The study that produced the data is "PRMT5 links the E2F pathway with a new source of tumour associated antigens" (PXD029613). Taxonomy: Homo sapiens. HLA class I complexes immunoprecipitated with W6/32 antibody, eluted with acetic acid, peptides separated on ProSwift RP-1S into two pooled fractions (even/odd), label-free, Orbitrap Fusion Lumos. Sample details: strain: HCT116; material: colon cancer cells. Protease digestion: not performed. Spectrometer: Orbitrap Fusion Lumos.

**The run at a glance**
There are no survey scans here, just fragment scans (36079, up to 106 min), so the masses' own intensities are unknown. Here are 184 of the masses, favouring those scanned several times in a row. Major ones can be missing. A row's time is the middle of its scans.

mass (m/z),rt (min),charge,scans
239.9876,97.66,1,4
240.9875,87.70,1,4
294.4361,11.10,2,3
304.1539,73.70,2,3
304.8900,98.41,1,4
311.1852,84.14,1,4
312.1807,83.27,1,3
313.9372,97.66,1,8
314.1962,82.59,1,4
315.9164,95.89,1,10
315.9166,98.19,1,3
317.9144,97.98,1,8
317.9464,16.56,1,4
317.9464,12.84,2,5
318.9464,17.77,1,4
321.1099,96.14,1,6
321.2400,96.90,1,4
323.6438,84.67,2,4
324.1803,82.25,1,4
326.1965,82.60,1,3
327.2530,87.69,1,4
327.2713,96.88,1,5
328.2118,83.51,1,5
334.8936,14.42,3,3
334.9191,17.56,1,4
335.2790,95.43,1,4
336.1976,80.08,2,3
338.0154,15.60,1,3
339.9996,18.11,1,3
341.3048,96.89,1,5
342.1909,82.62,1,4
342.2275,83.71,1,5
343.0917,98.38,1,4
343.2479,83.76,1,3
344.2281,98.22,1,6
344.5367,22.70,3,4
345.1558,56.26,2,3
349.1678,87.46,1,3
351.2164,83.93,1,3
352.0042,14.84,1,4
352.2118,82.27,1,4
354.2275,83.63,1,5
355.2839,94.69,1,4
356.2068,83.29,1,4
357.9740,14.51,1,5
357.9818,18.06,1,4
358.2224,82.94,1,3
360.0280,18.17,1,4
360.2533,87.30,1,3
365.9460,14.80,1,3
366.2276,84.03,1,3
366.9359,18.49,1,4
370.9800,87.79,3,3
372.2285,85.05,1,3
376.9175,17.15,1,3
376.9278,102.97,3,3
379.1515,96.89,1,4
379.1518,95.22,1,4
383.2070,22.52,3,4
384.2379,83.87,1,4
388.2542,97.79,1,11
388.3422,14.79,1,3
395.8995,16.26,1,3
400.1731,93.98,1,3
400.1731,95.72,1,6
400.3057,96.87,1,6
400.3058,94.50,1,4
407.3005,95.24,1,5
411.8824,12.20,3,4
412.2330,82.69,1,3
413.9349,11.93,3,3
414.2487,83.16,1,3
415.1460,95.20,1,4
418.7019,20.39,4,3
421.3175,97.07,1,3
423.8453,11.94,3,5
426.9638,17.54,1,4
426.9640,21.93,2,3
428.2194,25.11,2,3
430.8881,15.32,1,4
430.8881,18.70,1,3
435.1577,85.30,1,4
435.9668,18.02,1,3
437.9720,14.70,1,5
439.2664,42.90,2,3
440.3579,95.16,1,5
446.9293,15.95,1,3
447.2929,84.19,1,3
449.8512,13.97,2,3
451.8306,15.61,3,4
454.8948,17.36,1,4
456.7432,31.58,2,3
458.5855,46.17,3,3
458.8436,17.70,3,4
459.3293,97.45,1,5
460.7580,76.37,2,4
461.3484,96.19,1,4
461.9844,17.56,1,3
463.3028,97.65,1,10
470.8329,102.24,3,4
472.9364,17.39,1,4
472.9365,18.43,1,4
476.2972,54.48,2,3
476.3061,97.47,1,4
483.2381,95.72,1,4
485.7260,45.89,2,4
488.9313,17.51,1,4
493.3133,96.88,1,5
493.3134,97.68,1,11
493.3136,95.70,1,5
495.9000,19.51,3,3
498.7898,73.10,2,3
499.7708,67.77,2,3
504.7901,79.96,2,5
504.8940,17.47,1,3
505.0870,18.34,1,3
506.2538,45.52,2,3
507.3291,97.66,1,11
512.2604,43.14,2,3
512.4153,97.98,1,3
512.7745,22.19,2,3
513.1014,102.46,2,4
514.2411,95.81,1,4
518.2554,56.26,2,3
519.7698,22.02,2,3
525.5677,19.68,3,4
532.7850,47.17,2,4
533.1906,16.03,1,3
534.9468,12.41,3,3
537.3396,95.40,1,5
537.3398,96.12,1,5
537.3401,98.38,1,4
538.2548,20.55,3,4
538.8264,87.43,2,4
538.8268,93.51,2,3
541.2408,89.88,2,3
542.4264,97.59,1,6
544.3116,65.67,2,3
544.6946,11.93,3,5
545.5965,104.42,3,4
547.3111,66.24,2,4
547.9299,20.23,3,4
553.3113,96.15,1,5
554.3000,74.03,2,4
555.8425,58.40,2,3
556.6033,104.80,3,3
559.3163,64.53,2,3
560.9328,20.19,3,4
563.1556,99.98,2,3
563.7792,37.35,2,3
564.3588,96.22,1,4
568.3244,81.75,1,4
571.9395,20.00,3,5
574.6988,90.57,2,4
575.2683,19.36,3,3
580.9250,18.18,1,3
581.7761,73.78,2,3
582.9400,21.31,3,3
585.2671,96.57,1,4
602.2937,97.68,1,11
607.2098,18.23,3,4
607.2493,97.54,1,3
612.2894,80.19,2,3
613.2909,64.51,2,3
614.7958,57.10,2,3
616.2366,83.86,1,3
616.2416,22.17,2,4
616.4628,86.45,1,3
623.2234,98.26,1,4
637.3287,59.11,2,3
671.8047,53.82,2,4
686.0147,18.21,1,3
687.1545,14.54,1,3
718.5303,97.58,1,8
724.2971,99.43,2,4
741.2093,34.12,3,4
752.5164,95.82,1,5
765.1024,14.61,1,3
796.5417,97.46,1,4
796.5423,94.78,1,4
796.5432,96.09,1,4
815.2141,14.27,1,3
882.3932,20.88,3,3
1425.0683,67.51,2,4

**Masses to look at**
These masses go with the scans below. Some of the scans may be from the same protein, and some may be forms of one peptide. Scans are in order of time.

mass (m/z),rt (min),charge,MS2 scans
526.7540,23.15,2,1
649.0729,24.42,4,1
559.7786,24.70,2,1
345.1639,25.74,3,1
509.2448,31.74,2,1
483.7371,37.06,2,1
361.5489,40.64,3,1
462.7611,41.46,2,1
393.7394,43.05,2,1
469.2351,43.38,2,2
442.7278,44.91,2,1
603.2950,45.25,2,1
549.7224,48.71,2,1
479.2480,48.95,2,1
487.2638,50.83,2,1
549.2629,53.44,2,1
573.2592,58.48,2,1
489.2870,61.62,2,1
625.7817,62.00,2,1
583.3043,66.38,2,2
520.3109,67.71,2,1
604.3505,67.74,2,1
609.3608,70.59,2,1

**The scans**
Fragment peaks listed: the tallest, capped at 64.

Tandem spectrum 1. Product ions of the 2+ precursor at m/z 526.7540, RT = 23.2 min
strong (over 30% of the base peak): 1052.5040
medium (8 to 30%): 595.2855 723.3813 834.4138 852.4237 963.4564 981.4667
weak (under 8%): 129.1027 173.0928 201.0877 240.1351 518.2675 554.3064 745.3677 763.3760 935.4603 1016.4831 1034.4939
Candidate: AEEKGRYEA, probability 0.99
Source protein: Protein bicaudal D homolog 2 (BICD2, Q8TD16)
Ion assignments: 173.0928 = a2, 201.0877 = b2, 595.2855 = y5, 723.3813 = y6, 834.4138 = b7, 852.4237 = y7, 935.4603 = a8, 963.4564 = b8, 981.4667 = y8, 1052.5040 = p

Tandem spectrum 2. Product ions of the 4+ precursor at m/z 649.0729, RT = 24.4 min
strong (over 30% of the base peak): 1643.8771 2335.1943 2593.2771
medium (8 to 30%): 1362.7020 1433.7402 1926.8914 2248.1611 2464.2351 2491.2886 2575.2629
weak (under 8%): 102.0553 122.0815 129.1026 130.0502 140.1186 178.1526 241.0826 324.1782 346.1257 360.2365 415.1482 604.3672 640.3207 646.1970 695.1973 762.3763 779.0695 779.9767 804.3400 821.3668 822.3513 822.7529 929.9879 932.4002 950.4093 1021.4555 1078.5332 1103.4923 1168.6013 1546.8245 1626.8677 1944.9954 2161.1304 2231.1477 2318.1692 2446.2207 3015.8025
Candidate: [+42.0106]-SESSSKSSQPLASKQEKDGTEKRG, probability 0.99
Source protein: High mobility group protein HMG-I/HMG-Y (HMGA1, P17096)
Ion assignments: 102.0553 = a1, 130.0502 = b1, 241.0826 = b2-H2O, 324.1782 = y6++, 346.1257 = b3, 360.2365 = y3, 415.1482 = b4-H2O, 762.3763 = y7, 779.0695 = y22+++, 804.3400 = b8-H2O, 822.3513 = b8, 929.9879 = y17++, 932.4002 = b9-H2O, 950.4093 = b9, 1362.7020 = y12, 1433.7402 = y13, 1546.8245 = y14, 1643.8771 = y15, 2161.1304 = y20, 2231.1477 = y21-NH3, 2248.1611 = y21, 2318.1692 = y22-NH3, 2335.1943 = y22, 2446.2207 = y23-H2O, 2464.2351 = y23, 2593.2771 = p

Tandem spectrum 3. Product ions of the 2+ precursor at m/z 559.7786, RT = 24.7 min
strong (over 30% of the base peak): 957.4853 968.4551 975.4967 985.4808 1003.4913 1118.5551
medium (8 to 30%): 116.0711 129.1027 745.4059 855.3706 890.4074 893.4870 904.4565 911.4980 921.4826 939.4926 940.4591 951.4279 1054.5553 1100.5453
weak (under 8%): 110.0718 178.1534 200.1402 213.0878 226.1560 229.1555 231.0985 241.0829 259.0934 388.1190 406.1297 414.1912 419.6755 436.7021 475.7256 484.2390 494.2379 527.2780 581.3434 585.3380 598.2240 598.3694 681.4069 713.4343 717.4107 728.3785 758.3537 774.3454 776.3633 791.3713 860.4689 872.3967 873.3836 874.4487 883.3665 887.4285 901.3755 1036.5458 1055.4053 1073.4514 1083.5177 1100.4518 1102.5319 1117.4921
Candidate: EEM[+15.9949]KKNNIP, probability 0.99
Source protein: eIF5-mimic protein 2 (BZW1, Q7L1Q6)
Ion assignments: 116.0711 = y1, 229.1555 = y2, 231.0985 = a2, 241.0829 = b2-H2O, 259.0934 = b2, 388.1190 = b3-H2O, 406.1297 = b3, 436.7021 = b7-H2O++, 585.3380 = y5, 713.4343 = y6, 758.3537 = b6-H2O, 776.3633 = b6, 860.4689 = y7, 872.3967 = b7-H2O, 873.3836 = b7-NH3, 890.4074 = b7, 939.4926 = b8-CH4SO, 975.4967 = a8, 985.4808 = b8-H2O, 1003.4913 = b8, 1118.5551 = p

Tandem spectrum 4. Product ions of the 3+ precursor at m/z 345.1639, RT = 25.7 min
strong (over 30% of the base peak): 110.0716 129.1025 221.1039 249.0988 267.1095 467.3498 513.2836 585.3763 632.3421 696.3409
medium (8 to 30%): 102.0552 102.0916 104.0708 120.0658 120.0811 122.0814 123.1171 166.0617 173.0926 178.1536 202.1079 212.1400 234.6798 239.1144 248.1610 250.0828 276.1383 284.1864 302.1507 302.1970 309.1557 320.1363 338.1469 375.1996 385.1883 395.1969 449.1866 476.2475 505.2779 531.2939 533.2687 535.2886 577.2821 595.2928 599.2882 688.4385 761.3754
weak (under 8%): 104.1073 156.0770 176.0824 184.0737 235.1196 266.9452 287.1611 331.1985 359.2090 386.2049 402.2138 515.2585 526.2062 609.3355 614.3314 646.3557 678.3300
Candidate: AEHPGFM[+15.9949]KT, probability 0.99
Source protein: CCR4-NOT transcription complex subunit 10 (CNOT10, Q9H9A5)
Ion assignments: 102.0552 = y1-H2O, 110.0716 = immonium H, 120.0658 = y1, 120.0811 = immonium F, 173.0926 = a2, 248.1610 = y2, 320.1363 = b3-H2O, 331.1985 = y3-CH4SO, 338.1469 = b3, 395.1969 = y3, 535.2886 = y5-CH4SO, 599.2882 = y5, 632.3421 = y6-CH4SO, 678.3300 = y6-H2O, 696.3409 = y6

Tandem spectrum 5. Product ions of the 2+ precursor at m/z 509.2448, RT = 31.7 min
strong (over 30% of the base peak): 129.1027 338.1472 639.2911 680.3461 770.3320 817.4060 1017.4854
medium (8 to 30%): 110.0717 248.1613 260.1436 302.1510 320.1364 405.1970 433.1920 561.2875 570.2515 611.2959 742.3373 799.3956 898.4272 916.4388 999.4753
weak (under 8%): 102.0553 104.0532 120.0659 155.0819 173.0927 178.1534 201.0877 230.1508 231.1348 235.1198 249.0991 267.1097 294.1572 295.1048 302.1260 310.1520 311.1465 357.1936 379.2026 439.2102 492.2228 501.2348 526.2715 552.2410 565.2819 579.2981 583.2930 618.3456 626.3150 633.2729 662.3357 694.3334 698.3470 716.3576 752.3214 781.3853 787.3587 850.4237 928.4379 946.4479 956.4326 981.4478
Relative to scan 4, the neutral mass is about 15.99 Da lighter. Shared peaks include scan 4's b3, y1 and y2. Shifted by that mass: scan 4's y3 to 379.2026, y5 to 583.2930, y6 to 680.3461.
Candidate: AEHPGFMKT, probability 0.99
Source protein: CCR4-NOT transcription complex subunit 10 (CNOT10, Q9H9A5)
Ion assignments: 102.0553 = y1-H2O, 104.0532 = immonium M, 110.0717 = immonium H, 120.0659 = y1, 155.0819 = int. PG, 173.0927 = a2, 201.0877 = b2, 230.1508 = y2-H2O, 231.1348 = y2-NH3, 235.1198 = int. HP, 248.1613 = y2, 249.0991 = int. EH-H2O, 260.1436 = int. MK, 267.1097 = int. EH, 302.1510 = int. PGF, 310.1520 = a3, 311.1465 = b6-H2O++, 320.1364 = b3-H2O, 338.1472 = b3, 379.2026 = y3, 433.1920 = int. PGFM, 439.2102 = int. HPGF, 492.2228 = b5, 526.2715 = y4, 561.2875 = int. PGFMK, 565.2819 = y5-H2O, 583.2930 = y5, 611.2959 = a6, 639.2911 = b6, 662.3357 = y6-H2O, 680.3461 = y6, 742.3373 = a7, 752.3214 = b7-H2O, 770.3320 = b7, 799.3956 = y7-H2O, 817.4060 = y7, 898.4272 = b8, 928.4379 = y8-H2O, 946.4479 = y8, 1017.4854 = p

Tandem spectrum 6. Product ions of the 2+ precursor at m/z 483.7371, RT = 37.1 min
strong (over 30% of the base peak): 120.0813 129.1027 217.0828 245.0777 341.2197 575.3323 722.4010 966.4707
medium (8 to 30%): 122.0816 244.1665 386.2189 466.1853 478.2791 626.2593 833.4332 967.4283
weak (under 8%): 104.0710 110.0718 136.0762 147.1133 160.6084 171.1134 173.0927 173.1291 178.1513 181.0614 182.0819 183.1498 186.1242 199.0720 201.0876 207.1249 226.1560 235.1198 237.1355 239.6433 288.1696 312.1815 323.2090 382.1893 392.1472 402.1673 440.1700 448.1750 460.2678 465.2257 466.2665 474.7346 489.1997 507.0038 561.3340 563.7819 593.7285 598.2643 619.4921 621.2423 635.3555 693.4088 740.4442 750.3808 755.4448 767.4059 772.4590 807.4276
Candidate: DEFPHPPK, probability 0.99
Source protein: Gem-associated protein 4 (GEMIN4, P57678)
Ion assignments: 110.0718 = immonium H, 120.0813 = immonium F, 129.1027 = y1-H2O, 147.1133 = y1, 207.1249 = int. PH-CO, 217.0828 = a2, 226.1560 = y2-H2O, 235.1198 = int. PH, 239.6433 = y4++, 244.1665 = y2, 245.0777 = b2, 288.1696 = y5++, 323.2090 = y3-H2O, 341.2197 = y3, 382.1893 = int. FPH, 392.1472 = b3, 460.2678 = y4-H2O, 474.7346 = p-H2O++, 478.2791 = y4, 489.1997 = b4, 575.3323 = y5, 598.2643 = a5, 626.2593 = b5, 722.4010 = y6, 833.4332 = y7-H2O, 966.4707 = p

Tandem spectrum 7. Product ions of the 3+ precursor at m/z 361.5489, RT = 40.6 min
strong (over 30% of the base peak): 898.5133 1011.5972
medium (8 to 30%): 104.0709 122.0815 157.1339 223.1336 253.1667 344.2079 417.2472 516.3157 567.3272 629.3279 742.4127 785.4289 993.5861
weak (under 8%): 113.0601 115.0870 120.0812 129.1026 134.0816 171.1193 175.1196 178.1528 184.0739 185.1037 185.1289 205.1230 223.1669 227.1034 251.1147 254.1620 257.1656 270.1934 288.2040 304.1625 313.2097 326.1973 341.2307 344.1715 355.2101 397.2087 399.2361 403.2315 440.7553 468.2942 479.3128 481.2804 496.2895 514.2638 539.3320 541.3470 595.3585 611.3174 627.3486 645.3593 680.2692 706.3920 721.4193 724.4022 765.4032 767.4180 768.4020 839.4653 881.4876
Candidate: ALRPEVERL, probability 0.99
Source protein: Dystonin (DST, Q03001)
Ion assignments: 157.1339 = a2, 171.1193 = b3++, 185.1289 = b2, 227.1034 = int. PE, 254.1620 = int. RP, 270.1934 = y2-H2O, 288.2040 = y2, 341.2307 = b3, 399.2361 = y3-H2O, 417.2472 = y3, 440.7553 = y7-H2O++, 496.2895 = int. LRPE, 514.2638 = int. EVER, 516.3157 = y4, 539.3320 = a5, 567.3272 = b5, 611.3174 = int. PEVER, 627.3486 = y5-H2O, 645.3593 = y5, 724.4022 = y6-H2O, 742.4127 = y6, 881.4876 = y7-NH3, 898.5133 = y7, 993.5861 = y8-H2O, 1011.5972 = y8

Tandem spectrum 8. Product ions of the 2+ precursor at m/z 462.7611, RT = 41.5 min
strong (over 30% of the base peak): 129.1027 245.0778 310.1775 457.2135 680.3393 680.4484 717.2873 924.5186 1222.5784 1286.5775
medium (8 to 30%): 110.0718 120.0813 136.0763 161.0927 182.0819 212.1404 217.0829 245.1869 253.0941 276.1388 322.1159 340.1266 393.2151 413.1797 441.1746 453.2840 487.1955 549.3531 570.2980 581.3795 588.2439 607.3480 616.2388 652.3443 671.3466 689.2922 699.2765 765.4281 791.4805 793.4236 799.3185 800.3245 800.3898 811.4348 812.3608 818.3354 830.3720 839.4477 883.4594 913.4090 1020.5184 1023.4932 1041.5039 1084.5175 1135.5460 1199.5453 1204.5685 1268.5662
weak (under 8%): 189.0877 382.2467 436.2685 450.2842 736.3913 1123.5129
Candidate: DEVKAHLL, probability 0.99
Source protein: Serine hydroxymethyltransferase, mitochondrial (SHMT2, P34897)
Ion assignments: 110.0718 = immonium H, 217.0829 = a2, 245.0778 = b2, 245.1869 = y2, 382.2467 = y3, 436.2685 = int. VKAH, 450.2842 = int. KAHL, 453.2840 = y4, 581.3795 = y5, 652.3443 = a6, 680.3393 = b6, 680.4484 = y6, 765.4281 = a7, 791.4805 = y7-H2O, 793.4236 = b7, 924.5186 = p
Looks chimeric with: TSDHFETIM[+15.9949]KY [z=3] - 182.0819 = y1, 189.0877 = b2, 310.1775 = y2, 441.1746 = b4, 457.2135 = y3, 570.2980 = y4, 588.2439 = b5, 671.3466 = y5, 717.2873 = b6, 800.3898 = y6, 818.3354 = b7, 1084.5175 = y8, 1199.5453 = y9, 1286.5775 = y10

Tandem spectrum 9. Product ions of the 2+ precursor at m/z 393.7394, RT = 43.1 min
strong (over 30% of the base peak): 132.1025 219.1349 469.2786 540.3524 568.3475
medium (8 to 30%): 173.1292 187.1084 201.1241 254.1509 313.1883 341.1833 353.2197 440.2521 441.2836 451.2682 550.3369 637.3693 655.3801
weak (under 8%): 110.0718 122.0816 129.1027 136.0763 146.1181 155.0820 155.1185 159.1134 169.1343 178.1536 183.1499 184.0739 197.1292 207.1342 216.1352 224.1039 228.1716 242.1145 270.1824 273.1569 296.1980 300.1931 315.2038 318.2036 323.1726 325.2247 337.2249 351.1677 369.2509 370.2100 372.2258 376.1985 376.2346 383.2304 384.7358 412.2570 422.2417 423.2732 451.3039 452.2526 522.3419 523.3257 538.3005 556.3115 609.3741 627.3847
Candidate: KSGPVVSL, probability 0.99
Source protein: Vacuolar protein sorting-associated protein 16 homolog (VPS16, Q9H269)
Ion assignments: 132.1025 = y1, 155.0820 = int. GP, 159.1134 = int. VS-CO, 169.1343 = int. PV-CO, 187.1084 = int. VS, 197.1292 = int. PV, 201.1241 = y2-H2O, 216.1352 = b2, 219.1349 = y2, 224.1039 = int. SGP-H2O, 242.1145 = int. SGP, 254.1509 = int. GPV, 273.1569 = b3, 296.1980 = int. PVV, 300.1931 = y3-H2O, 318.2036 = y3, 341.1833 = int. SGPV, 353.2197 = int. GPVV, 370.2100 = b4, 383.2304 = int. PVVS, 384.7358 = p-H2O++, 441.2836 = a5, 451.2682 = b5-H2O, 452.2526 = b5-NH3, 469.2786 = b5, 540.3524 = a6, 550.3369 = b6-H2O, 568.3475 = b6, 627.3847 = a7, 637.3693 = b7-H2O, 655.3801 = b7

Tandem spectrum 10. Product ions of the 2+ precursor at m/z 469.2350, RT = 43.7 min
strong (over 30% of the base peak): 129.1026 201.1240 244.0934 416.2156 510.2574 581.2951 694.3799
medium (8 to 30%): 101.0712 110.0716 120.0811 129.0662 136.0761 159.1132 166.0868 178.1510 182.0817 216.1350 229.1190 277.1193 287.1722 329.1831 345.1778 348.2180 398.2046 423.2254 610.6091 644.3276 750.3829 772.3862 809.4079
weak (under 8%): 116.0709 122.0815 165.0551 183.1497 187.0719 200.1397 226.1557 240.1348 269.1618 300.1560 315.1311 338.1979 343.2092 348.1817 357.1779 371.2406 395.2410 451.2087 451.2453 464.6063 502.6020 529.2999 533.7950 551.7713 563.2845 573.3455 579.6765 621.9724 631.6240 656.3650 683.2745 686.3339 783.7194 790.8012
Candidate: GADIASKEF, probability 0.99
Source protein: Lysine-specific demethylase 5B (KDM5B, Q9UGL1)
Ion assignments: 101.0712 = a2, 120.0811 = immonium F, 129.0662 = b2, 166.0868 = y1, 187.0719 = int. AD, 201.1240 = int. DI-CO, 216.1350 = int. SK, 229.1190 = int. DI, 244.0934 = b3, 269.1618 = int. ASK-H2O, 277.1193 = y2-H2O, 287.1722 = int. ASK, 300.1560 = int. ADI, 329.1831 = a4, 345.1778 = int. SKE, 357.1779 = b4, 416.2156 = int. ASKE, 423.2254 = y3, 510.2574 = y4, 563.2845 = y5-H2O, 581.2951 = y5, 694.3799 = y6, 772.3862 = b8, 809.4079 = y7

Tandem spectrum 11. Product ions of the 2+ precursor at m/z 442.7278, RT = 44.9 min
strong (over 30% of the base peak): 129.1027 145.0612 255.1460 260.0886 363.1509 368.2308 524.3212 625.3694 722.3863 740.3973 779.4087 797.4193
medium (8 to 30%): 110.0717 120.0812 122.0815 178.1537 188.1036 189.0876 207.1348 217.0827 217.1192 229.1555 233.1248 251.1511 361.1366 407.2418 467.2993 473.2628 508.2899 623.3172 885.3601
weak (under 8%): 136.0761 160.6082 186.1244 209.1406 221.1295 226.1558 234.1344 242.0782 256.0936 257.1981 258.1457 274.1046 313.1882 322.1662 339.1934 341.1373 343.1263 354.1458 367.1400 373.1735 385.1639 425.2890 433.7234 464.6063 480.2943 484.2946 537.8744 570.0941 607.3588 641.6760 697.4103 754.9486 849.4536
Candidate: SGDTGVIHV, probability 0.99
Source protein: Nicastrin (NCSTN, Q92542)
Ion assignments: 110.0717 = immonium H, 145.0612 = b2, 189.0876 = int. DT-CO, 217.0827 = int. DT, 242.0782 = b3-H2O, 251.1511 = int. IH, 255.1460 = y2, 256.0936 = int. GDT-H2O, 258.1457 = int. TGV, 260.0886 = b3, 274.1046 = int. GDT, 313.1882 = y6++, 343.1263 = b4-H2O, 361.1366 = b4, 368.2308 = y3, 373.1735 = int. DTGV, 407.2418 = int. GVIH, 433.7234 = p-H2O++, 467.2993 = y4, 524.3212 = y5, 607.3588 = y6-H2O, 625.3694 = y6, 722.3863 = y7-H2O, 740.3973 = y7, 779.4087 = y8-H2O, 797.4193 = y8

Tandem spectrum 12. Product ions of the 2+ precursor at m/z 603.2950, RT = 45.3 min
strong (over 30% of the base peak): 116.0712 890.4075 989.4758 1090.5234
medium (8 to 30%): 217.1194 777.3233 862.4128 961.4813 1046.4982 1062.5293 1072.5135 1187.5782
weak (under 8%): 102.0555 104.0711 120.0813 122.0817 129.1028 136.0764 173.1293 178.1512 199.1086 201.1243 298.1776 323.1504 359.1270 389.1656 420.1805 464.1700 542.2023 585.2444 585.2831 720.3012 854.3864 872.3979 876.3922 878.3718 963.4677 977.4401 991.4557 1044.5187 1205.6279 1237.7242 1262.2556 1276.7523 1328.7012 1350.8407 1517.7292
Candidate: MERDSTGIVTP, probability 0.99
Source protein: Ankyrin repeat domain-containing protein 17 (ANKRD17, O75179)
Ion assignments: 102.0555 = immonium E, 116.0712 = y1, 173.1293 = int. VT-CO, 199.1086 = y2-H2O, 201.1243 = int. VT, 217.1194 = y2, 298.1776 = y3-H2O, 389.1656 = b7++, 720.3012 = b6, 777.3233 = b7, 862.4128 = a8, 872.3979 = b8-H2O, 890.4075 = b8, 961.4813 = a9, 989.4758 = b9, 1062.5293 = a10, 1072.5135 = b10-H2O, 1090.5234 = b10

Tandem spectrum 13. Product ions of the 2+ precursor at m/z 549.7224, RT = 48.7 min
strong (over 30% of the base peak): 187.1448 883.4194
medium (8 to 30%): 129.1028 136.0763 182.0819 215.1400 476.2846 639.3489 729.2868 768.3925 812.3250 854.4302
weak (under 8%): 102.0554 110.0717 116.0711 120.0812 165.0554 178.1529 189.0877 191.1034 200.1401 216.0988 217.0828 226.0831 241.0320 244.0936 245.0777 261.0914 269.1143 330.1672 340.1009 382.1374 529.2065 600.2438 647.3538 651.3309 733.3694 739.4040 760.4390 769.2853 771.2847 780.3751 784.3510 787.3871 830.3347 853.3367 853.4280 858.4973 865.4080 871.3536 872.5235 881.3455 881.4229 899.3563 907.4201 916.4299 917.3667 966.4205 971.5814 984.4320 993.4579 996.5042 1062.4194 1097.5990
Candidate: DEHFAETSY, probability 0.99
Source protein: Pseudouridylate synthase RPUSD2 (RPUSD2, Q8IZ73)
Ion assignments: 102.0554 = immonium E, 110.0717 = immonium H, 120.0812 = immonium F, 136.0763 = immonium Y, 182.0819 = y1, 217.0828 = a2, 245.0777 = b2, 269.1143 = y2, 382.1374 = b3, 529.2065 = b4, 600.2438 = b5, 729.2868 = b6, 812.3250 = b7-H2O, 830.3347 = b7, 899.3563 = b8-H2O, 917.3667 = b8
Looks chimeric with: TLDEYTTRV [z=2] - 215.1400 = b2, 330.1672 = b3, 476.2846 = y4, 639.3489 = y5, 768.3925 = y6, 883.4194 = y7, 996.5042 = y8

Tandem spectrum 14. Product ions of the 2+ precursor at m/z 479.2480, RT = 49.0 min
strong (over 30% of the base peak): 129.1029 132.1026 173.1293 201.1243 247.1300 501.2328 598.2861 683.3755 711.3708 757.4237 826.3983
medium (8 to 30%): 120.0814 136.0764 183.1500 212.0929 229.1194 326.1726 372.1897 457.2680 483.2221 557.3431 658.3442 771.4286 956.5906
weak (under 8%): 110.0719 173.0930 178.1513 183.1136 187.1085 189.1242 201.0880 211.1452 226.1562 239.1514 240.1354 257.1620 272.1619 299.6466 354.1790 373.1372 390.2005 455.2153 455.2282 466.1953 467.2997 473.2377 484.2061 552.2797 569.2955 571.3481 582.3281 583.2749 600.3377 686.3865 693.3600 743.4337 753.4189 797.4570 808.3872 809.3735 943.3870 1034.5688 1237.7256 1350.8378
Candidate: KQDEPIDL, probability 0.99
Source protein: T-complex protein 1 subunit zeta (CCT6A, P40227)
Ion assignments: 132.1026 = y1, 183.1500 = int. PI-CO, 211.1452 = int. PI, 229.1194 = y2-H2O, 239.1514 = b2-H2O, 240.1354 = b2-NH3, 247.1300 = y2, 257.1620 = b2, 299.6466 = b5++, 326.1726 = int. PID, 354.1790 = b3-H2O, 372.1897 = b3, 373.1372 = int. QDE, 455.2153 = int. DEPI, 457.2680 = y4, 473.2377 = a4, 483.2221 = b4-H2O, 484.2061 = b4-NH3, 501.2328 = b4, 598.2861 = b5, 683.3755 = a6, 693.3600 = b6-H2O, 711.3708 = b6, 808.3872 = b7-H2O, 809.3735 = b7-NH3, 826.3983 = b7

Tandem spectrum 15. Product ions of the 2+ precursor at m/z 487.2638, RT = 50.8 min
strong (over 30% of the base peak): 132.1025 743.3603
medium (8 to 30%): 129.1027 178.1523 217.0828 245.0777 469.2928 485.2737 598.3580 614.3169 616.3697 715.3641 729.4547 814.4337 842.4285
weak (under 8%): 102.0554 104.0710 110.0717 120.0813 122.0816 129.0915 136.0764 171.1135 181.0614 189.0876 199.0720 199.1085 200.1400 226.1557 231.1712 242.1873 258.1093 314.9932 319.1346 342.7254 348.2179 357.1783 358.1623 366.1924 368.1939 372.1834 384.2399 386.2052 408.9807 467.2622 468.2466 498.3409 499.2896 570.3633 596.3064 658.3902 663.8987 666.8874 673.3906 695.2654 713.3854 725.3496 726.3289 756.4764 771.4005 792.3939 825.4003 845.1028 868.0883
Candidate: DELKQEVI, probability 0.85
Source protein: Small ribosomal subunit protein RACK1 (RACK1, P63244)
Ion assignments: 102.0554 = immonium E, 132.1025 = y1, 217.0828 = a2, 231.1712 = y2, 242.1873 = int. LK, 245.0777 = b2, 258.1093 = int. QE, 357.1783 = int. QEV, 358.1623 = b3, 368.1939 = int. KQE-H2O, 372.1834 = b6++, 386.2052 = int. KQE, 468.2466 = b4-H2O, 485.2737 = int. KQEV, 499.2896 = int. ELKQ, 596.3064 = b5-H2O, 598.3580 = y5-H2O, 614.3169 = b5, 616.3697 = y5, 715.3641 = a6, 725.3496 = b6-H2O, 726.3289 = b6-NH3, 729.4547 = y6, 743.3603 = b6, 814.4337 = a7, 825.4003 = b7-NH3, 842.4285 = b7

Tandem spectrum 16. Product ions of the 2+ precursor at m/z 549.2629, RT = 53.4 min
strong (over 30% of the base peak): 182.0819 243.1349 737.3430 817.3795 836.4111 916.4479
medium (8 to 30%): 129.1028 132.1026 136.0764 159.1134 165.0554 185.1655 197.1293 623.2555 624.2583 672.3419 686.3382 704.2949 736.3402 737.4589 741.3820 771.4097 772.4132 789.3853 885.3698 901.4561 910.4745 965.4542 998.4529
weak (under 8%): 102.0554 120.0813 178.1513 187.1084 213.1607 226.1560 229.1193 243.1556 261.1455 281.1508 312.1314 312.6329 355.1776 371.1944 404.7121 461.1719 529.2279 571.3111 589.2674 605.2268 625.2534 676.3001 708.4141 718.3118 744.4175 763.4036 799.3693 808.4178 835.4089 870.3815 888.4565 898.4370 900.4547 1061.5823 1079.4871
Candidate: VLDKDDMVY, probability 0.99
Source protein: Exportin-4 (XPO4, Q9C0E2)
Ion assignments: 136.0764 = immonium Y, 182.0819 = y1, 185.1655 = a2, 213.1607 = b2, 281.1508 = y2, 461.1719 = int. DDMV, 571.3111 = b5, 686.3382 = b6, 789.3853 = a7, 799.3693 = b7-H2O, 817.3795 = b7, 885.3698 = y7, 888.4565 = a8, 898.4370 = b8-H2O, 916.4479 = b8, 998.4529 = y8

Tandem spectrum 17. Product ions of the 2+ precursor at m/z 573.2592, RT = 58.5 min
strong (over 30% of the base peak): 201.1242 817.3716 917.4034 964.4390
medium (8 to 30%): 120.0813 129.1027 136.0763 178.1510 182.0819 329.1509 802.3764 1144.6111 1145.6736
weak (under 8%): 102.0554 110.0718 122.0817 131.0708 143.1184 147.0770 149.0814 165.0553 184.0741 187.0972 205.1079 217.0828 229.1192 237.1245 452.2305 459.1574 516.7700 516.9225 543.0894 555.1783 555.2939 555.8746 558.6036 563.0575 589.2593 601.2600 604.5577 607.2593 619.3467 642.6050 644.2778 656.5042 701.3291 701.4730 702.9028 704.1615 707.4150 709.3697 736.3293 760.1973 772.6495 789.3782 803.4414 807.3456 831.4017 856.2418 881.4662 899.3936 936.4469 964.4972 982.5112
Candidate: DIDTRSEFY, probability 0.99
Source protein: Actin-related protein 2 (ACTR2, P61160)
Ion assignments: 102.0554 = immonium E, 120.0813 = immonium F, 136.0763 = immonium Y, 182.0819 = y1, 201.1242 = a2, 217.0828 = int. DT, 229.1192 = b2, 329.1509 = y2, 701.3291 = y5, 789.3782 = a7, 802.3764 = y6, 817.3716 = b7, 899.3936 = y7-H2O, 917.4034 = y7, 936.4469 = a8, 964.4390 = b8

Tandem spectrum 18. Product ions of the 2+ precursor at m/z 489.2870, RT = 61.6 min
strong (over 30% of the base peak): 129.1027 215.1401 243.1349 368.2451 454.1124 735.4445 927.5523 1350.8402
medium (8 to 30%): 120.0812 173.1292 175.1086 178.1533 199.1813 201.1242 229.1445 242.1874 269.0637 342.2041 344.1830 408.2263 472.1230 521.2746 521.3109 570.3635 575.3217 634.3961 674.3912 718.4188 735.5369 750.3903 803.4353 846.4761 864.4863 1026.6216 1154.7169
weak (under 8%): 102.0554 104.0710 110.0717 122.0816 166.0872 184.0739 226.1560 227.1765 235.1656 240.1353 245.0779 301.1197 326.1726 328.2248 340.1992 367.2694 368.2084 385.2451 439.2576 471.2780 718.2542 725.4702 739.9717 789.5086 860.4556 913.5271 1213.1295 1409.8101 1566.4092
Candidate: IETLIKNF, probability 0.99
Source protein: Protein S100-A14 (S100A14, Q9HCY8)
Ion assignments: 102.0554 = immonium E, 120.0812 = immonium F, 166.0872 = y1, 215.1401 = a2, 243.1349 = b2, 326.1726 = b3-H2O, 328.2248 = int. TLI, 344.1830 = b3, 408.2263 = y3, 439.2576 = b4-H2O, 521.3109 = y4, 634.3961 = y5, 718.4188 = y6-NH3, 735.4445 = y6, 846.4761 = y7-H2O, 864.4863 = y7

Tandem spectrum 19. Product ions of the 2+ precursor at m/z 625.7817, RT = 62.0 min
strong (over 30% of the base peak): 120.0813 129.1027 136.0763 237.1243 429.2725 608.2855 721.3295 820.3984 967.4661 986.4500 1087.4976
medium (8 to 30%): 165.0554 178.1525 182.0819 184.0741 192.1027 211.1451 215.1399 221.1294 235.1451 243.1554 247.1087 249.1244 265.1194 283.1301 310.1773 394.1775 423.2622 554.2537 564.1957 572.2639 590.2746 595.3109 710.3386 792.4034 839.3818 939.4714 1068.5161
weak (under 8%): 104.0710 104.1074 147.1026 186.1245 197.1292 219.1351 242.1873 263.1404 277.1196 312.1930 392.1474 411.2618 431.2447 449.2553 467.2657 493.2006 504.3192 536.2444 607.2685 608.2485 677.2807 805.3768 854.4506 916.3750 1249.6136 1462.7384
Candidate: YTFEDGDIKY, probability 0.99
Source protein: Mediator of RNA polymerase II transcription subunit 13-like (MED13L, Q71F56)
Ion assignments: 120.0813 = immonium F, 136.0763 = immonium Y, 182.0819 = y1, 221.1294 = int. TF-CO, 237.1243 = a2, 242.1873 = int. IK, 247.1087 = b2-H2O, 249.1244 = int. TF, 265.1194 = b2, 277.1196 = int. FE, 310.1773 = y2, 392.1474 = int. FED, 394.1775 = b3-H2O, 423.2622 = y3, 595.3109 = y5, 710.3386 = y6, 839.3818 = y7, 986.4500 = y8, 1087.4976 = y9

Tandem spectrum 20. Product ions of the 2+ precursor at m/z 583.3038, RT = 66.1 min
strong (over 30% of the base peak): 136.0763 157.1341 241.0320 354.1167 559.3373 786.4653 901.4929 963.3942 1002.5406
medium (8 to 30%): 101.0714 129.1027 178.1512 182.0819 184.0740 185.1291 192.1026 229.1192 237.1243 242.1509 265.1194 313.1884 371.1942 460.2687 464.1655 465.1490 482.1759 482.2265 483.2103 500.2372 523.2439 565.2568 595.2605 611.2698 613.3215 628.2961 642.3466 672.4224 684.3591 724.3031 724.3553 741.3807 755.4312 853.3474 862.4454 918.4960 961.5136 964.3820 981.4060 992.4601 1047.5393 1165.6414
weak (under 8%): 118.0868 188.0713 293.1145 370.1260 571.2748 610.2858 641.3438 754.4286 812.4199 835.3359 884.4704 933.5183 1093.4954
Candidate: YTDNLVRVW, probability 0.99
Source protein: Small ribosomal subunit protein RACK1 (RACK1, P63244)
Ion assignments: 136.0763 = immonium Y, 237.1243 = a2, 265.1194 = b2, 460.2687 = y3, 559.3373 = y4, 672.4224 = y5, 786.4653 = y6, 862.4454 = b7, 884.4704 = y7-NH3, 901.4929 = y7, 933.5183 = a8, 961.5136 = b8, 1002.5406 = y8

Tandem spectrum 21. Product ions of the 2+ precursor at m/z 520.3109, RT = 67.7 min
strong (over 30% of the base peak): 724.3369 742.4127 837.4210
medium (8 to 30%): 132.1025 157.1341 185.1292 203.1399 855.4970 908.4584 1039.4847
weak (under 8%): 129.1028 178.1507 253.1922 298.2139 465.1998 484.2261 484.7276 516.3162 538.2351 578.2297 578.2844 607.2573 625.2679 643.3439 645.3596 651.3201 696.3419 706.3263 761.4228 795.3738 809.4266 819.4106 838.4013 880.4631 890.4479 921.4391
Candidate: ALLPELREV, probability 0.99
Source protein: Acetylcholine receptor subunit beta (CHRNB1, P11230)
Ion assignments: 157.1341 = a2, 185.1292 = b2, 298.2139 = b3, 516.3162 = y4, 645.3596 = y5, 742.4127 = y6, 855.4970 = y7
Looks chimeric with: KMYDSVLAL [z=2] - 132.1025 = y1, 203.1399 = y2, 538.2351 = b4, 625.2679 = b5, 724.3369 = b6, 837.4210 = b7, 908.4584 = b8

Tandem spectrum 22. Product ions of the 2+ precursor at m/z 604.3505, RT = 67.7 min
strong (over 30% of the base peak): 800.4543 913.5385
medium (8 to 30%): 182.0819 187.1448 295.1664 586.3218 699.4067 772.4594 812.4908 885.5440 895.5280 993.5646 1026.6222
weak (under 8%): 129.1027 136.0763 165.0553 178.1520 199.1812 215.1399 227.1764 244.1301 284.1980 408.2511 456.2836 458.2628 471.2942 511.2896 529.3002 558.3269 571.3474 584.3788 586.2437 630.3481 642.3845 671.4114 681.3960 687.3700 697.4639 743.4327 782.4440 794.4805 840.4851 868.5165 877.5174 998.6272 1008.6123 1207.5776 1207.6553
Candidate: TIDKATGILLY, probability 0.99
Source protein: Glutamine--tRNA ligase (QARS1, P47897)
Ion assignments: 136.0763 = immonium Y, 182.0819 = y1, 187.1448 = a2, 199.1812 = int. IL-CO, 215.1399 = b2, 227.1764 = int. IL, 244.1301 = int. DK, 284.1980 = int. GIL, 295.1664 = y2, 408.2511 = y3, 458.2628 = b4, 511.2896 = b5-H2O, 529.3002 = b5, 630.3481 = b6, 687.3700 = b7, 772.4594 = a8, 782.4440 = b8-H2O, 800.4543 = b8, 885.5440 = a9, 895.5280 = b9-H2O, 913.5385 = b9, 993.5646 = y9, 998.6272 = a10, 1008.6123 = b10-H2O, 1026.6222 = b10

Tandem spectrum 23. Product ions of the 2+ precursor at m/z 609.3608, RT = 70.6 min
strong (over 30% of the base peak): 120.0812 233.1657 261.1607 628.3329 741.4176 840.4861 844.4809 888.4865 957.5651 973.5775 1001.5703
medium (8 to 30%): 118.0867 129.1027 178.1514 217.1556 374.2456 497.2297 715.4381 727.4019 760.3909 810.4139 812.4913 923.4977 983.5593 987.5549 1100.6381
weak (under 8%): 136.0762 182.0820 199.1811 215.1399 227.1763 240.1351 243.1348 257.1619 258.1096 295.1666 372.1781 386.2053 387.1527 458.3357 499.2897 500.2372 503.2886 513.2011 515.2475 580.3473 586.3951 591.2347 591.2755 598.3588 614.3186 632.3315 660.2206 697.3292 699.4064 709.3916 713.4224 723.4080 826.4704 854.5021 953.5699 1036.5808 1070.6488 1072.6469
Candidate: FLIEEQKIVV, probability 0.99
Source protein: Large ribosomal subunit protein eL34 (RPL34, P49207)
Ion assignments: 118.0867 = y1, 120.0812 = immonium F, 199.1811 = int. LI-CO, 215.1399 = int. IE-CO, 217.1556 = y2, 227.1763 = int. LI, 233.1657 = a2, 243.1348 = int. IE, 257.1619 = int. QK, 258.1096 = int. EQ, 261.1607 = b2, 372.1781 = int. IEE, 374.2456 = b3, 386.2053 = int. EQK, 387.1527 = int. EEQ, 458.3357 = y4, 499.2897 = int. EQKI, 500.2372 = int. IEEQ, 503.2886 = b4, 515.2475 = int. EEQK, 586.3951 = y5, 614.3186 = b5-H2O, 632.3315 = b5, 715.4381 = y6, 760.3909 = b6, 826.4704 = y7-H2O, 844.4809 = y7, 888.4865 = b7, 957.5651 = y8, 973.5775 = a8, 983.5593 = b8-H2O, 1001.5703 = b8, 1070.6488 = y9, 1072.6469 = a9, 1100.6381 = b9

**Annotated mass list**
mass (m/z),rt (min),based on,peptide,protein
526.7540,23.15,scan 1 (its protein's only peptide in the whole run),AEEKGRYEA,BICD2 (rests on one peptide)
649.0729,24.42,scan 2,[+42.0106]-SESSSKSSQPLASKQEKDGTEKRG,HMGA1
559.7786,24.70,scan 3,EEM[+15.9949]KKNNIP,BZW1
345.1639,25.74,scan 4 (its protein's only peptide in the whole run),AEHPGFM[+15.9949]KT,CNOT10 (rests on one peptide)
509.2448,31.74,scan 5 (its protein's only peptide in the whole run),AEHPGFMKT,CNOT10 (rests on one peptide)
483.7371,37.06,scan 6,DEFPHPPK,GEMIN4
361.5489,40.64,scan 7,ALRPEVERL,DST
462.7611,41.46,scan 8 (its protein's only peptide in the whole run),DEVKAHLL,SHMT2 (rests on one peptide)
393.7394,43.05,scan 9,KSGPVVSL,VPS16
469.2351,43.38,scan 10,GADIASKEF,KDM5B
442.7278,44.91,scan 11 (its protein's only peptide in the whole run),SGDTGVIHV,NCSTN (rests on one peptide)
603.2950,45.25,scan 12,MERDSTGIVTP,ANKRD17
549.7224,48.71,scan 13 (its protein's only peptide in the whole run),DEHFAETSY,RPUSD2 (rests on one peptide)
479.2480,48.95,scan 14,KQDEPIDL,CCT6A
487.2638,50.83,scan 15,DELKQEVI,RACK1
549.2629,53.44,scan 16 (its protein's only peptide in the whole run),VLDKDDMVY,XPO4 (rests on one peptide)
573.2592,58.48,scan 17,DIDTRSEFY,ACTR2
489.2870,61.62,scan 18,IETLIKNF,S100A14
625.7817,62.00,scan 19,YTFEDGDIKY,MED13L
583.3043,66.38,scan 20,YTDNLVRVW,RACK1
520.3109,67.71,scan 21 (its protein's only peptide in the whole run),ALLPELREV,CHRNB1 (rests on one peptide)
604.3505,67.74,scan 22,TIDKATGILLY,QARS1
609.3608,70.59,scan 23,FLIEEQKIVV,RPL34

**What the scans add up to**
- Scans 15 and 20: 2 peptides of Small ribosomal subunit protein RACK1 (RACK1, P63244). These scans cover residues 268-275 and 302-310 of its 317 residues.